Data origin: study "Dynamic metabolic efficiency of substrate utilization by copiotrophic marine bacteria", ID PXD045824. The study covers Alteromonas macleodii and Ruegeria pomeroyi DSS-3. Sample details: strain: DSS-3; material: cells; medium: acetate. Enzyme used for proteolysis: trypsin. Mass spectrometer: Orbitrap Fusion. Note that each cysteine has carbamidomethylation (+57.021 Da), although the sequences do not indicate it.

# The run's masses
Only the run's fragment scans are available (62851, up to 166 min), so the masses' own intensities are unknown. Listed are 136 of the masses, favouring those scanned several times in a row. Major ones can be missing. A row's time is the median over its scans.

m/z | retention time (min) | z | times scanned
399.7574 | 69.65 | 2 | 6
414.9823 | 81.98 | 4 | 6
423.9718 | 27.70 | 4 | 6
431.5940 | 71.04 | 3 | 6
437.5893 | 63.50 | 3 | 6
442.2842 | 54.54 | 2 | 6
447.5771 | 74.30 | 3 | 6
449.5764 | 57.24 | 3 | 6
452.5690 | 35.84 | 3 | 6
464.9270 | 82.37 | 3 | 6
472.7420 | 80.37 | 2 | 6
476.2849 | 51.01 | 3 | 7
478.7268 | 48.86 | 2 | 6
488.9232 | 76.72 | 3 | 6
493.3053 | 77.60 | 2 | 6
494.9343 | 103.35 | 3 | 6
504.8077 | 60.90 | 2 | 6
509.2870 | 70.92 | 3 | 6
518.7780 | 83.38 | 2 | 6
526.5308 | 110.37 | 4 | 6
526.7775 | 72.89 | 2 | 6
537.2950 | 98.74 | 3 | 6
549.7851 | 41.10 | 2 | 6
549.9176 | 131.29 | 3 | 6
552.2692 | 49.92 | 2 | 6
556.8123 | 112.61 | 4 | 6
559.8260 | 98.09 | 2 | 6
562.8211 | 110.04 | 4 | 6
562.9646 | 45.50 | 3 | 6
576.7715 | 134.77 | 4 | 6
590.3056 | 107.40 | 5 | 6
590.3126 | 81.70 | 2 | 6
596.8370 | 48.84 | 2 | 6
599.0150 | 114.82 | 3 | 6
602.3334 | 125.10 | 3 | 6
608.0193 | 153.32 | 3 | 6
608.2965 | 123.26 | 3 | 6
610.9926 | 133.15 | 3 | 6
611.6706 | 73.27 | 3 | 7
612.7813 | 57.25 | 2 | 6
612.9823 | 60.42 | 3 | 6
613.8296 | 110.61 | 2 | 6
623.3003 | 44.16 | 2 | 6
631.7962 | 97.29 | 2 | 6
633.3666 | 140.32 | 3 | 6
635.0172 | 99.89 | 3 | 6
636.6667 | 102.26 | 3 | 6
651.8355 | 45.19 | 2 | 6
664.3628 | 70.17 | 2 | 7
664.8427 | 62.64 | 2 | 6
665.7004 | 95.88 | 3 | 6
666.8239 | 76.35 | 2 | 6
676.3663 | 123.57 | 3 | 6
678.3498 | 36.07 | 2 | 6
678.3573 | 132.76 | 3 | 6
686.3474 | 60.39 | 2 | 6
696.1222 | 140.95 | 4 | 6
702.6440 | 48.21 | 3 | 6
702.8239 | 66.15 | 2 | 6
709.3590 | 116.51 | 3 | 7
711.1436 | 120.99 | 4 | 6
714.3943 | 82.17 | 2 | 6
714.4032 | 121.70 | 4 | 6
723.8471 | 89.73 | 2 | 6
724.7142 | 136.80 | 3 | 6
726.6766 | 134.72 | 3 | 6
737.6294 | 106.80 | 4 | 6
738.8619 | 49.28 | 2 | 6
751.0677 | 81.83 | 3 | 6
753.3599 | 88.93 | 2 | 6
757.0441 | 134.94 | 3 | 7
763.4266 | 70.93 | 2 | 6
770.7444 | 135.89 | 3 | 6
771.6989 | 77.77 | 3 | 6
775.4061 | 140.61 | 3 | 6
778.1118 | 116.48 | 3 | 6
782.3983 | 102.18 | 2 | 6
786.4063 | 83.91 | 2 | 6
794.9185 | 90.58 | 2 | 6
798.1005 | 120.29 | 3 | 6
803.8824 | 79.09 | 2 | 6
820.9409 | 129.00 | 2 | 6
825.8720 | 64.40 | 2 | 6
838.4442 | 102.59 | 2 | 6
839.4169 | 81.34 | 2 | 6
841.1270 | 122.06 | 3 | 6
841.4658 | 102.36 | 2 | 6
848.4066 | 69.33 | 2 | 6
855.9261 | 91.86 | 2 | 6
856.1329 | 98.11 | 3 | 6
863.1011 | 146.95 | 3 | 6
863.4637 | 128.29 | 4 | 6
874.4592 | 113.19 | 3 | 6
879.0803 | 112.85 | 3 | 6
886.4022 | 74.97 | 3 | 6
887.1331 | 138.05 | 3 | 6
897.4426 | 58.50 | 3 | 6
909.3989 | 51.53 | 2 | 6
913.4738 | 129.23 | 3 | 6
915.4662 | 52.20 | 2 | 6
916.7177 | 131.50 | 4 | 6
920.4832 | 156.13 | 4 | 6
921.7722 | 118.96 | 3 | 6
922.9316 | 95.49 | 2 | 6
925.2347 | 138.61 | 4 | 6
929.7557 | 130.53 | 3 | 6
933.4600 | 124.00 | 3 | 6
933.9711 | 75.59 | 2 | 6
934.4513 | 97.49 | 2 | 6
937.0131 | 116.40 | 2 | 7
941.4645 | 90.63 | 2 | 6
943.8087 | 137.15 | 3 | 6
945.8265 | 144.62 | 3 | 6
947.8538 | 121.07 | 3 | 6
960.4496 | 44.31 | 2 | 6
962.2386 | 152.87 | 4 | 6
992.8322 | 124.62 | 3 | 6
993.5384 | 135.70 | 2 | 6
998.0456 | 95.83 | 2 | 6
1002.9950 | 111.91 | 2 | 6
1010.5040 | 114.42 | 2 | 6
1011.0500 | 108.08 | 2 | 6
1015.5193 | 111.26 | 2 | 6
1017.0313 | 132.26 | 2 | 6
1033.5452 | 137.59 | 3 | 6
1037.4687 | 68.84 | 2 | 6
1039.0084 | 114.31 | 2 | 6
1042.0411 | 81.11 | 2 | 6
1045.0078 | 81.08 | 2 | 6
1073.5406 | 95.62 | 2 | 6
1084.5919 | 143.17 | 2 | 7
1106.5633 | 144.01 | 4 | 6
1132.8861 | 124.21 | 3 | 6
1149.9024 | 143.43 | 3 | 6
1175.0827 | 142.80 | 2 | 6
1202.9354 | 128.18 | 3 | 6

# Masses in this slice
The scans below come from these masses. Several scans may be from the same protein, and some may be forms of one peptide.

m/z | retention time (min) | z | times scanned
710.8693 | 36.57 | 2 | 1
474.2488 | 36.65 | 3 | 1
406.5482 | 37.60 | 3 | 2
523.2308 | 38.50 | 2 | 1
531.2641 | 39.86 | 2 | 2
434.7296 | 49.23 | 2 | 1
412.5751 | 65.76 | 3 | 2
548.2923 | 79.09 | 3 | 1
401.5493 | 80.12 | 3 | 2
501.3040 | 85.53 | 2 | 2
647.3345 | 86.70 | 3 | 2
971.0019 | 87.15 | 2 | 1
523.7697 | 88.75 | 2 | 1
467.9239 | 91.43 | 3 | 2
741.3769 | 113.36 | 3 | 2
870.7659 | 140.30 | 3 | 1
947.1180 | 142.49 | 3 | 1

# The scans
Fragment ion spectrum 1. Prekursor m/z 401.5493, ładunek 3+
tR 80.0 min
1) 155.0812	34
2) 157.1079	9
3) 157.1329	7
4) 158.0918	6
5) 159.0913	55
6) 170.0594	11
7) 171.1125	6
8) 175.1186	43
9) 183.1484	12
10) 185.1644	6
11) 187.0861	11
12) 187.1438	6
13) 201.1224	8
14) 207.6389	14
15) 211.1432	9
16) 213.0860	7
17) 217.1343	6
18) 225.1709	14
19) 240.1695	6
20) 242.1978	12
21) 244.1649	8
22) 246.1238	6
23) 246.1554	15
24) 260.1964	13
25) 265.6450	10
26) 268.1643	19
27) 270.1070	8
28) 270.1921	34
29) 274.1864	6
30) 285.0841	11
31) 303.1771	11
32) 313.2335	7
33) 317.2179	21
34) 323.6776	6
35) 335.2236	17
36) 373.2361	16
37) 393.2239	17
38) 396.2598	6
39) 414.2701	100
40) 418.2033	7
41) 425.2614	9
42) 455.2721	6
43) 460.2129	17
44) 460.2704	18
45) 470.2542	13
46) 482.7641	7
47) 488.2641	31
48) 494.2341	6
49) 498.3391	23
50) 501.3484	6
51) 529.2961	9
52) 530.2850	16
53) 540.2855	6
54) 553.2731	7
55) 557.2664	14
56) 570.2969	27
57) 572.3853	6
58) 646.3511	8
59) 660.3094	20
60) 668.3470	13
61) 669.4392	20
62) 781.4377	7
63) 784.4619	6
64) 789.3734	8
Assignments: Imm-W = 159.0913, b3²⁺ = 201.1224, y4²⁺ = 207.6389, a2 = 242.1978, y2 = 260.1964, int(PGL) = 268.1643, int(DPG) = 270.1070, b2 = 270.1921, y3 = 317.2179, a3 = 373.2361, y4-H2O = 396.2598, y4 = 414.2701, a4 = 460.2704, b4-H2O = 470.2542, b4 = 488.2641, y5 = 529.2961, b6 = 789.3734
Call: RLMSWDPGLK (strong)
Probable second peptide in the scan: FGVIDPAKVVR, 3+, precursor 400.91. Ions: y1 = 175.1186, y2 = 274.1864, y4 = 501.3484, y5 = 572.3853, y6 = 669.4392, y7 = 784.4619

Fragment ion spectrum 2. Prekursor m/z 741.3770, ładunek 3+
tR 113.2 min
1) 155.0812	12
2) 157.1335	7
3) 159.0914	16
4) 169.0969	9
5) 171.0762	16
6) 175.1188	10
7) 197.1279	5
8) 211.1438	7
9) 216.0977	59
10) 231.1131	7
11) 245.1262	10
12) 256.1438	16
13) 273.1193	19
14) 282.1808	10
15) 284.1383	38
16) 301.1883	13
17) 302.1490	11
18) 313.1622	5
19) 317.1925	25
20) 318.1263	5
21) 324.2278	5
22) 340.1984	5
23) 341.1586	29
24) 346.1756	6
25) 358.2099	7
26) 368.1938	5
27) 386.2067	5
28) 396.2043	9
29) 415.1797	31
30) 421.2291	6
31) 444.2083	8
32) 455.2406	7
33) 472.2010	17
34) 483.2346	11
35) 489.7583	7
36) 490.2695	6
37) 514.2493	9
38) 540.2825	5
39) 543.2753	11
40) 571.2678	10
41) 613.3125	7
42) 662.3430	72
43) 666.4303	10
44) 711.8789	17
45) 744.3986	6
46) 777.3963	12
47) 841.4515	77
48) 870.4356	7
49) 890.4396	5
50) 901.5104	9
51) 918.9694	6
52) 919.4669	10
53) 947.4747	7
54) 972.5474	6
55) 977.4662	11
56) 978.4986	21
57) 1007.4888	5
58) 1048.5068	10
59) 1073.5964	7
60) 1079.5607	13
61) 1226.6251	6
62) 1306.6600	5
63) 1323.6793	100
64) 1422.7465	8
Assignments: int(GP) = 155.0812, Imm-W = 159.0914, int(PA) = 169.0969, y1 = 175.1188, int(VP) = 197.1279, b3 = 216.0977, int(PF) = 245.1262, int(PW-CO) = 256.1438, int(PW) = 284.1383, y3 = 317.1925, int(WM) = 318.1263, int(GPW) = 341.1586, int(PFT) = 346.1756, a5 = 358.2099, b5-H2O = 368.1938, b5 = 386.2067, int(PWM) = 415.1797, y8²⁺ = 421.2291, int(GPWM) = 472.2010, int(PFTH) = 483.2346, y9²⁺ = 489.7583, int(PWMV) = 514.2493, y10²⁺ = 540.2825, y12²⁺ = 662.3430, y13²⁺ = 711.8789, y7 = 744.3986, y14²⁺ = 777.3963, y8 = 841.4515, y15²⁺ = 870.4356, y16²⁺ = 918.9694, y16²⁺ iso1 = 919.4669, y17²⁺ = 947.4747, y10 = 1079.5607, y11 = 1226.6251, y12-NH3 = 1306.6600, y12 = 1323.6793, y13 = 1422.7465
Call: SGAIGPWMVPFTHPAQIDAAR (very strong)

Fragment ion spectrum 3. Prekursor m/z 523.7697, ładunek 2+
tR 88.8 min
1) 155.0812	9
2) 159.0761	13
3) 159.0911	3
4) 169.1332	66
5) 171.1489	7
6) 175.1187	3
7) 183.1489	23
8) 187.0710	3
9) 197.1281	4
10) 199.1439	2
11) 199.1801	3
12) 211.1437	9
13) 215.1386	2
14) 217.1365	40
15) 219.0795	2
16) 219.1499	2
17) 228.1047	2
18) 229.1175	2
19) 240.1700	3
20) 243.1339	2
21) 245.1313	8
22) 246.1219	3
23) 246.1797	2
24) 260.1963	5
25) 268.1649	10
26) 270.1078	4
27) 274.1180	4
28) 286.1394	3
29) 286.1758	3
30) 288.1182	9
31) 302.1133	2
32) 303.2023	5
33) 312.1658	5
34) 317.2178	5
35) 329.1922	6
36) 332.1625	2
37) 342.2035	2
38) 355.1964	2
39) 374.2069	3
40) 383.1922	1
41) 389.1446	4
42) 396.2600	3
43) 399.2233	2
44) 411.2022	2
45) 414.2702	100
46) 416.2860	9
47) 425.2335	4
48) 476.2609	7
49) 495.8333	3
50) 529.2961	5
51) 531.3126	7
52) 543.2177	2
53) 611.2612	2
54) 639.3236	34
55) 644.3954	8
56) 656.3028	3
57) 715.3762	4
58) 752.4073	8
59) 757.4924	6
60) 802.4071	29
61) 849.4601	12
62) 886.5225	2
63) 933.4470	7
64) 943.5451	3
Compared with scan 1, the neutral mass is about 156.10 Da lighter. The peaks in common include scan 1's y2, y3, y4 and y5. Moved by the same mass: that scan's b4 to 332.1625 (b3 here).
Assignments: Imm-W = 159.0911, a2 = 217.1365, b2 = 245.1313, y2 = 260.1963, int(PGL) = 268.1649, int(DPG) = 270.1078, y3 = 317.2178, b3 = 332.1625, int(DPGL) = 383.1922, int(SWD) = 389.1446, y4-H2O = 396.2600, y4 = 414.2702, y5 = 529.2961, y6 = 715.3762, y7 = 802.4071, y8 = 933.4470
Call: LMSWDPGLK (very strong)
Probable second peptide in the scan: TGELLDLGVK, 2+, precursor 522.80. Ions: b2 = 159.0761, y2 = 246.1797, b3 = 288.1182, y3 = 303.2023, y4 = 416.2860, y5 = 531.3126, y6 = 644.3954, y8 = 886.5225, y9 = 943.5451

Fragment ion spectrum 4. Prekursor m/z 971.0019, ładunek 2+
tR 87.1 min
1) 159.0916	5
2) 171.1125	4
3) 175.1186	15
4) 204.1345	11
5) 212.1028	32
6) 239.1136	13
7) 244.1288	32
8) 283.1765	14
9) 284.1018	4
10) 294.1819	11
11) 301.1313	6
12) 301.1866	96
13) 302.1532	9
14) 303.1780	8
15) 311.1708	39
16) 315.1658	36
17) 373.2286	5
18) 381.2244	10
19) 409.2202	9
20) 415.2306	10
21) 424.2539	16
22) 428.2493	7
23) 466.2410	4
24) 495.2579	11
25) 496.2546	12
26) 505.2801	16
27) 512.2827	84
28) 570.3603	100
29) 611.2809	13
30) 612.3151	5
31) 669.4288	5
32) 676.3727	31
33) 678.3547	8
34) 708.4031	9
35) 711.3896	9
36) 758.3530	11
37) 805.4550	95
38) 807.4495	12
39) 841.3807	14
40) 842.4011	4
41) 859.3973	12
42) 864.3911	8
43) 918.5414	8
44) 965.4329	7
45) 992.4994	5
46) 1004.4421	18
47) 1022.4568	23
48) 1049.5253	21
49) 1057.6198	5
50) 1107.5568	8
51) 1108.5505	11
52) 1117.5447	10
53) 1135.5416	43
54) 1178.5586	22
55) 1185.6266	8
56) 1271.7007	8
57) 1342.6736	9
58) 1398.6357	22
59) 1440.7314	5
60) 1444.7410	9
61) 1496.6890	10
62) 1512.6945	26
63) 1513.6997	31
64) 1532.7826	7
Assignments: b2 = 171.1125, y2 = 204.1345, int(PN) = 212.1028, int(TH) = 239.1136, y3-H2O = 283.1765, int(PPV) = 294.1819, y3 = 301.1866, int(VPN) = 311.1708, a4 = 381.2244, b4 = 409.2202, y4 = 415.2306, y5-NH3 = 495.2579, b5 = 496.2546, int(PPVPN) = 505.2801, y5 = 512.2827, b6 = 611.2809, y7 = 708.4031, b7 = 758.3530, y8 = 805.4550, b8-H2O = 841.3807, b8 = 859.3973, y9 = 918.5414, b9-H2O = 1004.4421, b9 = 1022.4568, b10 = 1135.5416, y13 = 1444.7410
Call: AVTHSDFTYLPPVPNPGK as its M+1 isotope (very strong)

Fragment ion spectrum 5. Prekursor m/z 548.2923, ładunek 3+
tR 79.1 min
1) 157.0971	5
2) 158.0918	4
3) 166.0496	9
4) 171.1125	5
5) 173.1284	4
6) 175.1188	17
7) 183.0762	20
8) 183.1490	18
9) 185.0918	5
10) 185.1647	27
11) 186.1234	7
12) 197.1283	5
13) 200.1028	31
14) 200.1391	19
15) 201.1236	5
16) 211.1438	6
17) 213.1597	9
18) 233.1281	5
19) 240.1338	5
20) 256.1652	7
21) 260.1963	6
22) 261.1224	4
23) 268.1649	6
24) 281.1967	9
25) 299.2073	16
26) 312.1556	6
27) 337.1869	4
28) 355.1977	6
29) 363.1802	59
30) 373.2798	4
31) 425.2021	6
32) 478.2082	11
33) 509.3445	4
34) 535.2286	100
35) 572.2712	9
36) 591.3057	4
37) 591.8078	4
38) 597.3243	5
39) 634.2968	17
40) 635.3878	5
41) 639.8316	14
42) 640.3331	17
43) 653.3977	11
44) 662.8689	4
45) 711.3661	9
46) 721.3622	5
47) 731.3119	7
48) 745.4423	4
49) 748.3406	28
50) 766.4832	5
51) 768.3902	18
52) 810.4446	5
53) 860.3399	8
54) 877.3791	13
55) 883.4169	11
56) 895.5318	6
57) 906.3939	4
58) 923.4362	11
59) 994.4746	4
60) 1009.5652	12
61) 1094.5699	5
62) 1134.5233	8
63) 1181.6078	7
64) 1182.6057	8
Assignments: int(VG) = 157.0971, y1-NH3 = 158.0918, int(IG) = 171.1125, int(SL-CO) = 173.1284, y1 = 175.1188, int(PI-CO) = 183.1490, int(VP) = 197.1283, b2 = 200.1391, int(SL) = 201.1236, int(PI) = 211.1438, int(PIG) = 268.1649, b3-H2O = 281.1967, b3 = 299.2073, int(PIGS) = 355.1977, y3 = 363.1802, y4 = 478.2082, b5 = 509.3445, y5 = 535.2286, int(PIGSLE) = 597.3243, y6 = 634.2968, b7-H2O = 635.3878, b7 = 653.3977, y7-NH3 = 731.3119, y7 = 748.3406, b8 = 766.4832, y8 = 877.3791, b9 = 895.5318, b10 = 1009.5652, y11 = 1134.5233
Call: AKVPIGSLENVGDGMR (very strong)
Probable second peptide in the scan: AQYPSSFDKEDLLK, 3+, precursor 547.61. Ions: b2 = 200.1028, y2 = 260.1963, y3 = 373.2798, y6 = 745.4423, y9 = 1094.5699, y10 = 1181.6078

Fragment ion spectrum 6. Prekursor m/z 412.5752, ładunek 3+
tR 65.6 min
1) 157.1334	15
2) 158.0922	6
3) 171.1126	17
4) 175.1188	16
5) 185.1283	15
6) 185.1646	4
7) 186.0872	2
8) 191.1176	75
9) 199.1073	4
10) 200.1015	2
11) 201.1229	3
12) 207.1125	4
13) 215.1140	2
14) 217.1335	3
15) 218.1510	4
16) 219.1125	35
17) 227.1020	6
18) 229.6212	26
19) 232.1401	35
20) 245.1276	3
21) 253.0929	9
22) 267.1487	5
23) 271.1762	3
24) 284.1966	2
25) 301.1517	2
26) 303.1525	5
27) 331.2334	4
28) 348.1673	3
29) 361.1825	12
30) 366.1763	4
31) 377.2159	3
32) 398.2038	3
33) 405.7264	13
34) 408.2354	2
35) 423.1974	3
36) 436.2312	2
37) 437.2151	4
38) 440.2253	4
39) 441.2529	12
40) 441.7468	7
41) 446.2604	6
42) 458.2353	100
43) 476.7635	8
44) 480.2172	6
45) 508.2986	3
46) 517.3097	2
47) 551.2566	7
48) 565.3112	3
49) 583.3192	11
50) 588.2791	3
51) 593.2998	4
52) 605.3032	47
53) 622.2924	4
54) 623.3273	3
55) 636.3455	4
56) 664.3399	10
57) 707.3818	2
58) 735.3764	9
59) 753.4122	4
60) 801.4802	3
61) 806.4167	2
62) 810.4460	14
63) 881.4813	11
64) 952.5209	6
Assignments: b2 = 171.1126, y2-NH3 = 201.1229, y2 = 218.1510, b3 = 284.1966, y3 = 331.2334, y7²⁺ = 377.2159, y8²⁺ = 405.7264, y4 = 446.2604, y10²⁺ = 476.7635, y5-H2O = 565.3112, y5 = 583.3192, y8 = 810.4460, y9 = 881.4813, y10 = 952.5209
Call: AVIAAGGLHDLAK (very strong)

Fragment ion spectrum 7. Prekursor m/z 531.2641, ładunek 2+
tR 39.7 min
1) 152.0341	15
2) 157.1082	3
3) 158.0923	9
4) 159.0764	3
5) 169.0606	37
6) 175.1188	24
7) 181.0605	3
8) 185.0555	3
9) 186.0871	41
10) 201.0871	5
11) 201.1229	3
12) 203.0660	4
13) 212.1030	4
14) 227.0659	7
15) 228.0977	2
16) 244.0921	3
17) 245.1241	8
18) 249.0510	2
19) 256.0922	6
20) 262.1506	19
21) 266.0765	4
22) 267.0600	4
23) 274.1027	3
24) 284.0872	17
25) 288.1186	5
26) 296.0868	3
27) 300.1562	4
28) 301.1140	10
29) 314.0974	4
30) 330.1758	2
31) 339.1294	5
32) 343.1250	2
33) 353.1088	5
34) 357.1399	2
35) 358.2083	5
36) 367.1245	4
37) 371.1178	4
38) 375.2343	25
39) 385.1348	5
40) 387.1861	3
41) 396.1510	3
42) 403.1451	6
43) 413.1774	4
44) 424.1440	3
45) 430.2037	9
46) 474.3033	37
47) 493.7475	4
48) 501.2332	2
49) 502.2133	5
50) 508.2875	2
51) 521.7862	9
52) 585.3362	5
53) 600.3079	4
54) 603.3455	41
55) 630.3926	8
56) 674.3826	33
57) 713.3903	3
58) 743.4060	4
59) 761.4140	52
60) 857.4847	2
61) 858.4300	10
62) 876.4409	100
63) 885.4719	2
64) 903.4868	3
Assignments: y1-H2O = 157.1082, a2 = 158.0923, int(SA) = 159.0764, b2-NH3 = 169.0606, y1 = 175.1188, int(DS-H2O) = 185.0555, b2 = 186.0871, int(AE) = 201.0871, int(IS) = 201.1229, int(DS) = 203.0660, int(QD) = 244.0921, y2-NH3 = 245.1241, int(DSA-H2O) = 256.0922, y2 = 262.1506, int(DSA) = 274.1027, b3-NH3 = 284.0872, int(SAE) = 288.1186, int(AEV) = 300.1562, b3 = 301.1140, y3-NH3 = 358.2083, b4-NH3 = 371.1178, y3 = 375.2343, int(SAEV) = 387.1861, int(DSAE) = 403.1451, y4 = 474.3033, y9-H2O²⁺ = 493.7475, y5-H2O = 585.3362, y5 = 603.3455, y6 = 674.3826, y7-H2O = 743.4060, y7 = 761.4140, y8-H2O = 858.4300, y8 = 876.4409
Call: GQDSAEVISR (very strong)
Probable second peptide in the scan: RGTDAVLTAR, 2+, precursor 530.30. Ions: b4 = 430.2037, b6 = 600.3079, y6 = 630.3926, b7 = 713.3903, b9 = 885.4719, y9 = 903.4868

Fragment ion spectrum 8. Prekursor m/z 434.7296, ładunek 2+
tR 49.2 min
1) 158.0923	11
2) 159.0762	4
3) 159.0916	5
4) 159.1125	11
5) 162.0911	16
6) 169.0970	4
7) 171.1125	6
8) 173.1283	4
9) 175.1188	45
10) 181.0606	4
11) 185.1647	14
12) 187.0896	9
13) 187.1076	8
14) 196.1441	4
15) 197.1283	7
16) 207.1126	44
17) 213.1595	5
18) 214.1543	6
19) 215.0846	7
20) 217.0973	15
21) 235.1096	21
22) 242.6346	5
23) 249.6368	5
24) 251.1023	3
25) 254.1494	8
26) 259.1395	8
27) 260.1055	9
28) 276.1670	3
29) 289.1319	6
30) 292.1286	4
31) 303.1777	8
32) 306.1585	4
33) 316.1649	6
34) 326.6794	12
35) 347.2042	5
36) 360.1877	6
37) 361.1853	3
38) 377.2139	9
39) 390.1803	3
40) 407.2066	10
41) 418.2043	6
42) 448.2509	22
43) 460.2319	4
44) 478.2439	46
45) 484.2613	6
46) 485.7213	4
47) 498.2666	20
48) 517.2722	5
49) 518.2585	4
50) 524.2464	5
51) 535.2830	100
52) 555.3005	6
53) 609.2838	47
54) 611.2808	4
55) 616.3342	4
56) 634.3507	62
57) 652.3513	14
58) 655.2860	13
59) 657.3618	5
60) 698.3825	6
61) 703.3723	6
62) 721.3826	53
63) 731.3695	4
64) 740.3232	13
Assignments: y1-NH3 = 158.0923, int(SA) = 159.0762, int(SV-CO) = 159.1125, int(SV-H2O) = 169.0970, y1 = 175.1188, int(SV) = 187.1076, a2 = 207.1126, b2-H2O = 217.0973, b2 = 235.1096, y2-NH3 = 259.1395, y2 = 276.1670, b3-H2O = 316.1649, y3-NH3 = 360.1877, y3 = 377.2139, y4 = 448.2509, y5-H2O = 517.2722, y5-NH3 = 518.2585, y5 = 535.2830, y6 = 634.3507, y7-H2O = 703.3723, y7 = 721.3826
Call: FSVSATTR (very strong)
Probable second peptide in the scan: EDYQLPAHTAR, 3+, precursor 434.21. Ions: y3 = 347.2042, y4 = 484.2613, y5 = 555.3005, y6 = 652.3513

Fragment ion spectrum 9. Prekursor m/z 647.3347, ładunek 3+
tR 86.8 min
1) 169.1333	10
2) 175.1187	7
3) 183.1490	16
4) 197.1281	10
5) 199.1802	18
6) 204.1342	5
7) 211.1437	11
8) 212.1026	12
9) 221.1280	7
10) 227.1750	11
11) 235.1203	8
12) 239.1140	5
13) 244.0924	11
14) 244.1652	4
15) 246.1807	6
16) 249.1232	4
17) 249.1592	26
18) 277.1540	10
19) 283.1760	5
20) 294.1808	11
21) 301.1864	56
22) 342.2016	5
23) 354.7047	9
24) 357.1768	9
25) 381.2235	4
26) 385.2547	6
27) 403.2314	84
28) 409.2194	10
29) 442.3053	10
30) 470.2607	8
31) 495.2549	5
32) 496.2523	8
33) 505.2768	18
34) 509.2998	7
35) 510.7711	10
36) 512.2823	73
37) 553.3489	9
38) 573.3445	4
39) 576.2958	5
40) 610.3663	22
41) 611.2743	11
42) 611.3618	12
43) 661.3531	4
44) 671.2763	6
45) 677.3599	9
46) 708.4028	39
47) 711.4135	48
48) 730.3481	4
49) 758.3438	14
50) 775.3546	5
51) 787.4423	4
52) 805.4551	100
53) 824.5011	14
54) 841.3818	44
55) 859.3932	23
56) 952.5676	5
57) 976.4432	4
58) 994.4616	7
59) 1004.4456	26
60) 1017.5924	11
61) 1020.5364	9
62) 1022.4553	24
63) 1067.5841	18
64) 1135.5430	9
Assignments: int(PV-CO) = 169.1333, int(LP-CO) = 183.1490, int(PV) = 197.1281, y2 = 204.1342, int(LP) = 211.1437, int(PN) = 212.1026, int(FT-CO) = 221.1280, int(TH) = 239.1140, a3 = 244.1652, int(FT) = 249.1232, int(YL-CO) = 249.1592, int(YL) = 277.1540, y3-H2O = 283.1760, int(PPV) = 294.1808, y3 = 301.1864, y7²⁺ = 354.7047, a4 = 381.2235, y8²⁺ = 403.2314, b4 = 409.2194, y5-NH3 = 495.2549, b5 = 496.2523, int(PPVPN) = 505.2768, y5 = 512.2823, b6 = 611.2743, y7 = 708.4028, a7 = 730.3481, b7 = 758.3438, y8 = 805.4551, b8-H2O = 841.3818, b8 = 859.3932, a9 = 994.4616, b9-H2O = 1004.4456, b9 = 1022.4553, b10 = 1135.5430
Call: AVTHSDFTYLPPVPNPGK (very strong)

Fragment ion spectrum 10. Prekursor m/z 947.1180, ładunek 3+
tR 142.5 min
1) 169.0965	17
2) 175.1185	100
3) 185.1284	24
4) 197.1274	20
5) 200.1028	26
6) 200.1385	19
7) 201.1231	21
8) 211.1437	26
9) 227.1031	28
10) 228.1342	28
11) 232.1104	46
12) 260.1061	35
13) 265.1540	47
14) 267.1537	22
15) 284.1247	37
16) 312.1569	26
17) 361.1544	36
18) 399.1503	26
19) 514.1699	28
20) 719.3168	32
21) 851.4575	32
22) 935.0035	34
Assignments: none made
Call: no peptide assigned

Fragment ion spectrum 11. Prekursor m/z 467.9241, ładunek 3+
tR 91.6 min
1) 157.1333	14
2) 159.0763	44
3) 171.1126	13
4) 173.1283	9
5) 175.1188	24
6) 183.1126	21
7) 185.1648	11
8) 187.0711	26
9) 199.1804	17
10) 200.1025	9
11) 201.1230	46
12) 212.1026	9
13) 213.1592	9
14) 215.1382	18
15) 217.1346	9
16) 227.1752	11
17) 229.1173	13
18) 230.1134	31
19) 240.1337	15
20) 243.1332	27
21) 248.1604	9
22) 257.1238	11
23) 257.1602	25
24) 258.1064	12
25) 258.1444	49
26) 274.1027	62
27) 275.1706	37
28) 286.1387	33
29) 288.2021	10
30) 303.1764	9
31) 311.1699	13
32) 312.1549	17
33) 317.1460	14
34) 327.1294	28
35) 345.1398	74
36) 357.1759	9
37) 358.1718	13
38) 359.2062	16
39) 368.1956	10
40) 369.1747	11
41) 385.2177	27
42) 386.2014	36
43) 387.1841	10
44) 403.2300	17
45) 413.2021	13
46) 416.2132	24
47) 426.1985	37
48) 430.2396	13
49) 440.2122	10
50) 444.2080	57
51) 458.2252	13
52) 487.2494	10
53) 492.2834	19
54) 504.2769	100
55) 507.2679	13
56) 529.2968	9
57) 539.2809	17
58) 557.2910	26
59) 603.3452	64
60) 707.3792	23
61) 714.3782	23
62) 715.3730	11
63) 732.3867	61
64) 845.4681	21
Assignments: b2 = 159.0763, int(AV) = 171.1126, int(VT-CO) = 173.1283, int(VT-H2O) = 183.1126, int(VL-CO) = 185.1648, int(AD) = 187.0711, int(LL-CO) = 199.1804, int(VT) = 201.1230, int(TQ-H2O) = 212.1026, int(VL) = 213.1592, int(LE-CO) = 215.1382, int(LL) = 227.1752, int(EV) = 229.1173, int(TQ) = 230.1134, int(LE) = 243.1332, int(QQ) = 257.1238, y2-H2O = 257.1602, int(ADA) = 258.1064, y2-NH3 = 258.1444, b3 = 274.1027, y2 = 275.1706, int(DAV) = 286.1387, a4 = 317.1460, b4-H2O = 327.1294, b4 = 345.1398, int(ADAV) = 357.1759, int(TQQ) = 358.1718, y3-H2O = 385.2177, y3-NH3 = 386.2014, y3 = 403.2300, a5 = 416.2132, b5-H2O = 426.1985, b5 = 444.2080, int(EVTQ) = 458.2252, y4-NH3 = 487.2494, y4 = 504.2769, a6 = 529.2968, b6-H2O = 539.2809, b6 = 557.2910, y5 = 603.3452, y6-H2O = 714.3782, y6 = 732.3867, y7 = 845.4681
Call: SADAVLLEVTQQK (very strong)

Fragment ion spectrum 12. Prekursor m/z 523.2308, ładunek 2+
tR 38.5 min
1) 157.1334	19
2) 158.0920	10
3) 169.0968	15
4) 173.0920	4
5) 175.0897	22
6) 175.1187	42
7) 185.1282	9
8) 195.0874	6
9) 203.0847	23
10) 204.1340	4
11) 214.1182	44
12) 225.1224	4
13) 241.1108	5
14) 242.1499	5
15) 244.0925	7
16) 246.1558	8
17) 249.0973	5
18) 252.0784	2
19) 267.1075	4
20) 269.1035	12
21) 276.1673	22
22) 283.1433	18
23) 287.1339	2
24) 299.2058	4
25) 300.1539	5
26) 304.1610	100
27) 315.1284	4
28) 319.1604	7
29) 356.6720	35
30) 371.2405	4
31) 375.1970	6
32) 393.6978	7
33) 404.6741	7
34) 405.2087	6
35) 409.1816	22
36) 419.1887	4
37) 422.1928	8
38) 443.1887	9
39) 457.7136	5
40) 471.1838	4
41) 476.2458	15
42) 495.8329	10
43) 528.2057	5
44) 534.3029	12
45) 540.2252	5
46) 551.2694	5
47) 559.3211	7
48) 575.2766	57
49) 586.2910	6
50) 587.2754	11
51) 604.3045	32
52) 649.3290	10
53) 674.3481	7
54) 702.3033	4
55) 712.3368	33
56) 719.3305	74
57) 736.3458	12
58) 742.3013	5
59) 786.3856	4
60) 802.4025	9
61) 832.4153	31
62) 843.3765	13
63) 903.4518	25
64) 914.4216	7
Assignments: y1-NH3 = 158.0920, a2 = 175.0897, y1 = 175.1187, int(HG) = 195.0874, b2 = 203.0847, y2-NH3 = 287.1339, y2 = 304.1610, y6²⁺ = 356.6720, int(HGVD) = 409.1816, y3 = 419.1887, y7²⁺ = 422.1928, a4 = 443.1887, y8²⁺ = 457.7136, b4 = 471.1838, b5 = 528.2057, y5 = 575.2766, y6 = 712.3368, b7 = 742.3013, y7 = 843.3765, y8 = 914.4216
Call: MAMHGVDER (very strong)
Probable second peptide in the scan: AAALDQAETR, 2+, precursor 523.27. Ions: b3 = 214.1182, y2 = 276.1673, y3 = 405.2087, y4 = 476.2458, y5 = 604.3045, y6 = 719.3305, y7 = 832.4153, y8 = 903.4518

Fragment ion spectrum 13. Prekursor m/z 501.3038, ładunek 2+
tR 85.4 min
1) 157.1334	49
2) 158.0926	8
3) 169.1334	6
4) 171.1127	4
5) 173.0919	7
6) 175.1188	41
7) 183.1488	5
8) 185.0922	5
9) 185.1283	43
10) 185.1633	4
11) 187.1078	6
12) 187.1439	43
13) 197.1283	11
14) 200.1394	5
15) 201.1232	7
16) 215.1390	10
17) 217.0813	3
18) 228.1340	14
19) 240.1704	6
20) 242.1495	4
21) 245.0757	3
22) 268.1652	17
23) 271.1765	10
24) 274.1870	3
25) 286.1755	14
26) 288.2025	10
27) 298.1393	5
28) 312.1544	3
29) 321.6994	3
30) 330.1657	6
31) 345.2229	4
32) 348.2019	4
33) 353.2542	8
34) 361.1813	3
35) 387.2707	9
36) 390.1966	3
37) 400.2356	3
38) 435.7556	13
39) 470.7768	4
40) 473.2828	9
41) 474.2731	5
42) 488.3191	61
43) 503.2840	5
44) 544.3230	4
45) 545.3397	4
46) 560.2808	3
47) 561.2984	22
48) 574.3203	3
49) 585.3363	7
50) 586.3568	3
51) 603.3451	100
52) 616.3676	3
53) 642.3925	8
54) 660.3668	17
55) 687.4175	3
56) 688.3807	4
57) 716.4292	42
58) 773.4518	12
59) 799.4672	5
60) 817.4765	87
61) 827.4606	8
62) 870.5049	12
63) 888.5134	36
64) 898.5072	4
Assignments: a2 = 157.1334, y1-NH3 = 158.0926, int(AT) = 173.0919, y1 = 175.1188, b2 = 185.1283, int(TL-CO) = 187.1439, int(TL-H2O) = 197.1283, int(TV) = 201.1232, int(TL) = 215.1390, int(DT) = 217.0813, b3-H2O = 268.1652, y2-NH3 = 271.1765, b3 = 286.1755, y2 = 288.2025, int(TLD-H2O) = 312.1544, int(TLD) = 330.1657, y3 = 387.2707, y7-H2O²⁺ = 400.2356, y8-H2O²⁺ = 435.7556, y4 = 488.3191, y5-H2O = 585.3363, y5 = 603.3451, y6 = 716.4292, y7-H2O = 799.4672, y7 = 817.4765, y8-H2O = 870.5049, y8 = 888.5134
Call: LATLDTVLR (very strong)

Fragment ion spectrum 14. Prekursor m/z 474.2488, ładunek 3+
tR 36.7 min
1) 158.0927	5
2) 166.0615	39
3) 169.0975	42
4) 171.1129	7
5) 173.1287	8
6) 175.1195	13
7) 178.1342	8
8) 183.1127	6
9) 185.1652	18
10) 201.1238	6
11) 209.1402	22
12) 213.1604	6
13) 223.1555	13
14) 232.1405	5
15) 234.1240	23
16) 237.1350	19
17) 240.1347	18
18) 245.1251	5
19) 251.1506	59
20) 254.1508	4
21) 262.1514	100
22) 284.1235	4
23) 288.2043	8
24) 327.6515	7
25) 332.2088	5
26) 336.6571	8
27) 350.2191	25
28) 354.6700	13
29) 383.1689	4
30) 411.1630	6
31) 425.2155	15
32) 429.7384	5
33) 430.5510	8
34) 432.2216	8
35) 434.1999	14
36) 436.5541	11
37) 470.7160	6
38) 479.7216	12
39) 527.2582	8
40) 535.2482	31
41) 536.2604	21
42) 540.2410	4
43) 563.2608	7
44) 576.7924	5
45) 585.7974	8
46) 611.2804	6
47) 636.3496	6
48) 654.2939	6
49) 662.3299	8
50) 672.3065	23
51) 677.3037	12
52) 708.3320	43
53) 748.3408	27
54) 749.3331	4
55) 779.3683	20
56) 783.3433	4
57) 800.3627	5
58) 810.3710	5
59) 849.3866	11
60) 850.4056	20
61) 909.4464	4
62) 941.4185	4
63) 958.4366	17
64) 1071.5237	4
Assignments: y1-NH3 = 158.0927, int(IG) = 171.1129, y1 = 175.1195, int(VI-CO) = 185.1652, int(HV-CO) = 209.1402, int(VI) = 213.1604, a2 = 223.1555, int(HV) = 237.1350, y2-NH3 = 245.1251, b2 = 251.1506, y2 = 262.1514, y6-H2O²⁺ = 327.6515, b3-H2O = 332.2088, y6²⁺ = 336.6571, b3 = 350.2191, int(HTGD) = 411.1630, y4 = 434.1999, y12³⁺ = 436.5541, y9-H2O²⁺ = 470.7160, y9²⁺ = 479.7216, y10-H2O²⁺ = 527.2582, y5 = 535.2482, y10²⁺ = 536.2604, y11-H2O²⁺ = 576.7924, y11²⁺ = 585.7974, y6-H2O = 654.2939, y6 = 672.3065, y7-NH3 = 783.3433, y7 = 800.3627, y9 = 958.4366, y10 = 1071.5237
Call: IHVIGTQHTGDSR (very strong)
Probable second peptide in the scan: VTANMAEGR, 2+, precursor 474.73. Ions: b2 = 201.1238, y2 = 232.1405, y4 = 432.2216, y5 = 563.2608, y6 = 677.3037, y7 = 748.3408, y8 = 849.3866

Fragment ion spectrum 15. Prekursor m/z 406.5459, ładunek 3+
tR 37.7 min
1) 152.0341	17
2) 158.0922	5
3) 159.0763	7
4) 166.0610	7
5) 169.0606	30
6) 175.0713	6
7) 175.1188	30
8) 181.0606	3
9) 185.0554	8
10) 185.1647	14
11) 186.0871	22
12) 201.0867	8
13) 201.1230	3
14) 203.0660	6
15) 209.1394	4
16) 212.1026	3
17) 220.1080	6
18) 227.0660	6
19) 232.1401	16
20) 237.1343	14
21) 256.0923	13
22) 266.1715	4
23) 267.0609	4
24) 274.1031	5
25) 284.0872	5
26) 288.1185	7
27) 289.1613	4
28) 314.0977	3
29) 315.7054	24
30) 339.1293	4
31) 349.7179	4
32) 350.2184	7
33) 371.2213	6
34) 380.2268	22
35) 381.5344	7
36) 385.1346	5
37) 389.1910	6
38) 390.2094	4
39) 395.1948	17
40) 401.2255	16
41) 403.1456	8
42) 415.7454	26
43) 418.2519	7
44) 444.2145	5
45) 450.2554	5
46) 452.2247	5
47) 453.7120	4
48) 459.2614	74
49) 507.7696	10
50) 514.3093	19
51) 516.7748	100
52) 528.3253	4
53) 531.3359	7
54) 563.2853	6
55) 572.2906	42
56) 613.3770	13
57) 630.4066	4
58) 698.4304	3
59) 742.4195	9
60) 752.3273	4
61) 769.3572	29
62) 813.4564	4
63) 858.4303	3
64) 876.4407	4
Compared with scan 7, the neutral mass is about 156.10 Da heavier. Recurring here: that scan's b2 and y1. Shifted by that mass: scan 7's y2 to 418.2519 (y3 here), y3 to 531.3359 (y4 here), y4 to 630.4066 (y5 here).
Assignments: a2 = 158.0922, int(SA) = 159.0763, b2-NH3 = 169.0606, int(DS-CO) = 175.0713, y1 = 175.1188, int(DS-H2O) = 185.0554, b2 = 186.0871, int(AE) = 201.0867, int(IS) = 201.1230, int(DS) = 203.0660, int(DSA-H2O) = 256.0923, y4²⁺ = 266.1715, int(DSA) = 274.1031, b3-NH3 = 284.0872, int(SAE) = 288.1185, y5²⁺ = 315.7054, y6-H2O²⁺ = 371.2213, y6²⁺ = 380.2268, y3-NH3 = 401.2255, int(DSAE) = 403.1456, y7²⁺ = 415.7454, y3 = 418.2519, y8-H2O²⁺ = 450.2554, y8²⁺ = 459.2614, y9-H2O²⁺ = 507.7696, y4-NH3 = 514.3093, y9²⁺ = 516.7748, y4 = 531.3359, y10-NH3²⁺ = 572.2906, y5-NH3 = 613.3770, y5 = 630.4066, y6-NH3 = 742.4195, y7-NH3 = 813.4564
Call: GQDSAEVISRR (very strong)

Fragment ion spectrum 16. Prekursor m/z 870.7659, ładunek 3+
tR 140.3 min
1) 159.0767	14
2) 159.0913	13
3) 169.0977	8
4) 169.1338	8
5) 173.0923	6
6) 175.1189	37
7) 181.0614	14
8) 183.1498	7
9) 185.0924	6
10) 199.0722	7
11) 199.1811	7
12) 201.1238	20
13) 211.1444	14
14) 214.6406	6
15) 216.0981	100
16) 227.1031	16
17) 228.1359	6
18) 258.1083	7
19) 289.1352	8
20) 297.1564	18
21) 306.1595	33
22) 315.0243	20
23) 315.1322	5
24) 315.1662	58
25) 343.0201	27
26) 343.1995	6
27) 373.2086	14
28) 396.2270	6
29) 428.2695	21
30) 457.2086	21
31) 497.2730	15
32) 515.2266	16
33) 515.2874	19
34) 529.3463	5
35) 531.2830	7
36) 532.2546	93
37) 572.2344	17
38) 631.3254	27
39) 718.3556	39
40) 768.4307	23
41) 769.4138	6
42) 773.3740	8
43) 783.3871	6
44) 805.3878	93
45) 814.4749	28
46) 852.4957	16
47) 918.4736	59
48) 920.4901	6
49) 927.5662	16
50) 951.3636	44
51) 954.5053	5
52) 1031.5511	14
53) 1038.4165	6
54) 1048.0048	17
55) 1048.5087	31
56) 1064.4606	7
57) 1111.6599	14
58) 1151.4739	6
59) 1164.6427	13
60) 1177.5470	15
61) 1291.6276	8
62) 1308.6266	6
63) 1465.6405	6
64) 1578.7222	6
Assignments: none made
Call: unknown
A peptide near this m/z would explain some peaks: SQVLSPPFDDYTDLLLSSVPEMR, 3+, precursor 870.43. Ions: y1 = 175.1189, b2 = 216.0981, y2 = 306.1595, b3 = 315.1662, y4 = 532.2546, y5 = 631.3254, y6 = 718.3556, y7 = 805.3878, y8 = 918.4736, y9 = 1031.5511, b13 = 1465.6405, b14 = 1578.7222

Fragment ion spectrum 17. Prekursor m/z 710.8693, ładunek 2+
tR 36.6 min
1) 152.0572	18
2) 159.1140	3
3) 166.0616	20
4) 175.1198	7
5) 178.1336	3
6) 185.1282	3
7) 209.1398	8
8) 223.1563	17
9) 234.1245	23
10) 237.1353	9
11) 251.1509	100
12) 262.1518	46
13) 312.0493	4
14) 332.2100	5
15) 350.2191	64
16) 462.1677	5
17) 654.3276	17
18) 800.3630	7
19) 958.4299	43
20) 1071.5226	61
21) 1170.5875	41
The same neutral mass as scan 14, in a different charge state and at about the same time. The peaks in common include scan 14's b2, b3, y1, y2, y7, y9 and y10.
Assignments: y1 = 175.1198, int(HV-CO) = 209.1398, a2 = 223.1563, int(HV) = 237.1353, b2 = 251.1509, y2 = 262.1518, b3-H2O = 332.2100, b3 = 350.2191, y12²⁺ = 654.3276, y7 = 800.3630, y9 = 958.4299, y10 = 1071.5226, y11 = 1170.5875
Call: IHVIGTQHTGDSR (very strong)

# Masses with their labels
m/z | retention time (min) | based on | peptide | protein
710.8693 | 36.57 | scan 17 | IHVIGTQHTGDSR | GumN family protein (Q5LNQ8)
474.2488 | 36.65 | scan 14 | IHVIGTQHTGDSR | GumN family protein (Q5LNQ8)
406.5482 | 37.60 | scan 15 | GQDSAEVISRR | gmk
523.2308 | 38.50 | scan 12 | MAMHGVDER | GumN family protein (Q5LNQ8)
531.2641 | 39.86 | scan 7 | GQDSAEVISR | gmk
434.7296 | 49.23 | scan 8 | FSVSATTR | gmk
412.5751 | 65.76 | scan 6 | AVIAAGGLHDLAK | Fumarylacetoacetate hydrolase family protein (Q5LLJ3)
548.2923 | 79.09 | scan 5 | AKVPIGSLENVGDGMR | GumN family protein (Q5LNQ8)
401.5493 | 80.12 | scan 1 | RLMSWDPGLK | gmk
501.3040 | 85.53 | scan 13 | LATLDTVLR | GumN family protein (Q5LNQ8)
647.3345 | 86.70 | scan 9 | AVTHSDFTYLPPVPNPGK | Fumarylacetoacetate hydrolase family protein (Q5LLJ3)
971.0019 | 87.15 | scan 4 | AVTHSDFTYLPPVPNPGK as its M+1 isotope | Fumarylacetoacetate hydrolase family protein (Q5LLJ3)
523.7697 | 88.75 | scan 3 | LMSWDPGLK | gmk
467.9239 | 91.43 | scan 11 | SADAVLLEVTQQK | GumN family protein (Q5LNQ8)
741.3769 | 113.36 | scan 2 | SGAIGPWMVPFTHPAQIDAAR | Fumarylacetoacetate hydrolase family protein (Q5LLJ3)
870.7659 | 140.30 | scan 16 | unknown | -
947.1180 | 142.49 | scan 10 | unknown | -

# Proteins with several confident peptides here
- Scans 1, 3, 7, 8 and 15: 5 peptides of Guanylate kinase (gmk, Q5LS25). These scans cover residues 25-42 and 141-151 of its 213 residues.
- Scans 2, 4, 6 and 9: 3 peptides of Fumarylacetoacetate hydrolase family protein (SPOA0025, Q5LLJ3). These scans cover residues 37-49, 55-72 and 180-200 of its 283 residues.
- Scans 5, 11, 12, 13, 14 and 17: 5 peptides of GumN family protein (SPO3145, Q5LNQ8). These scans cover residues 73-85, 99-120, 150-158 and 199-214 of its 338 residues.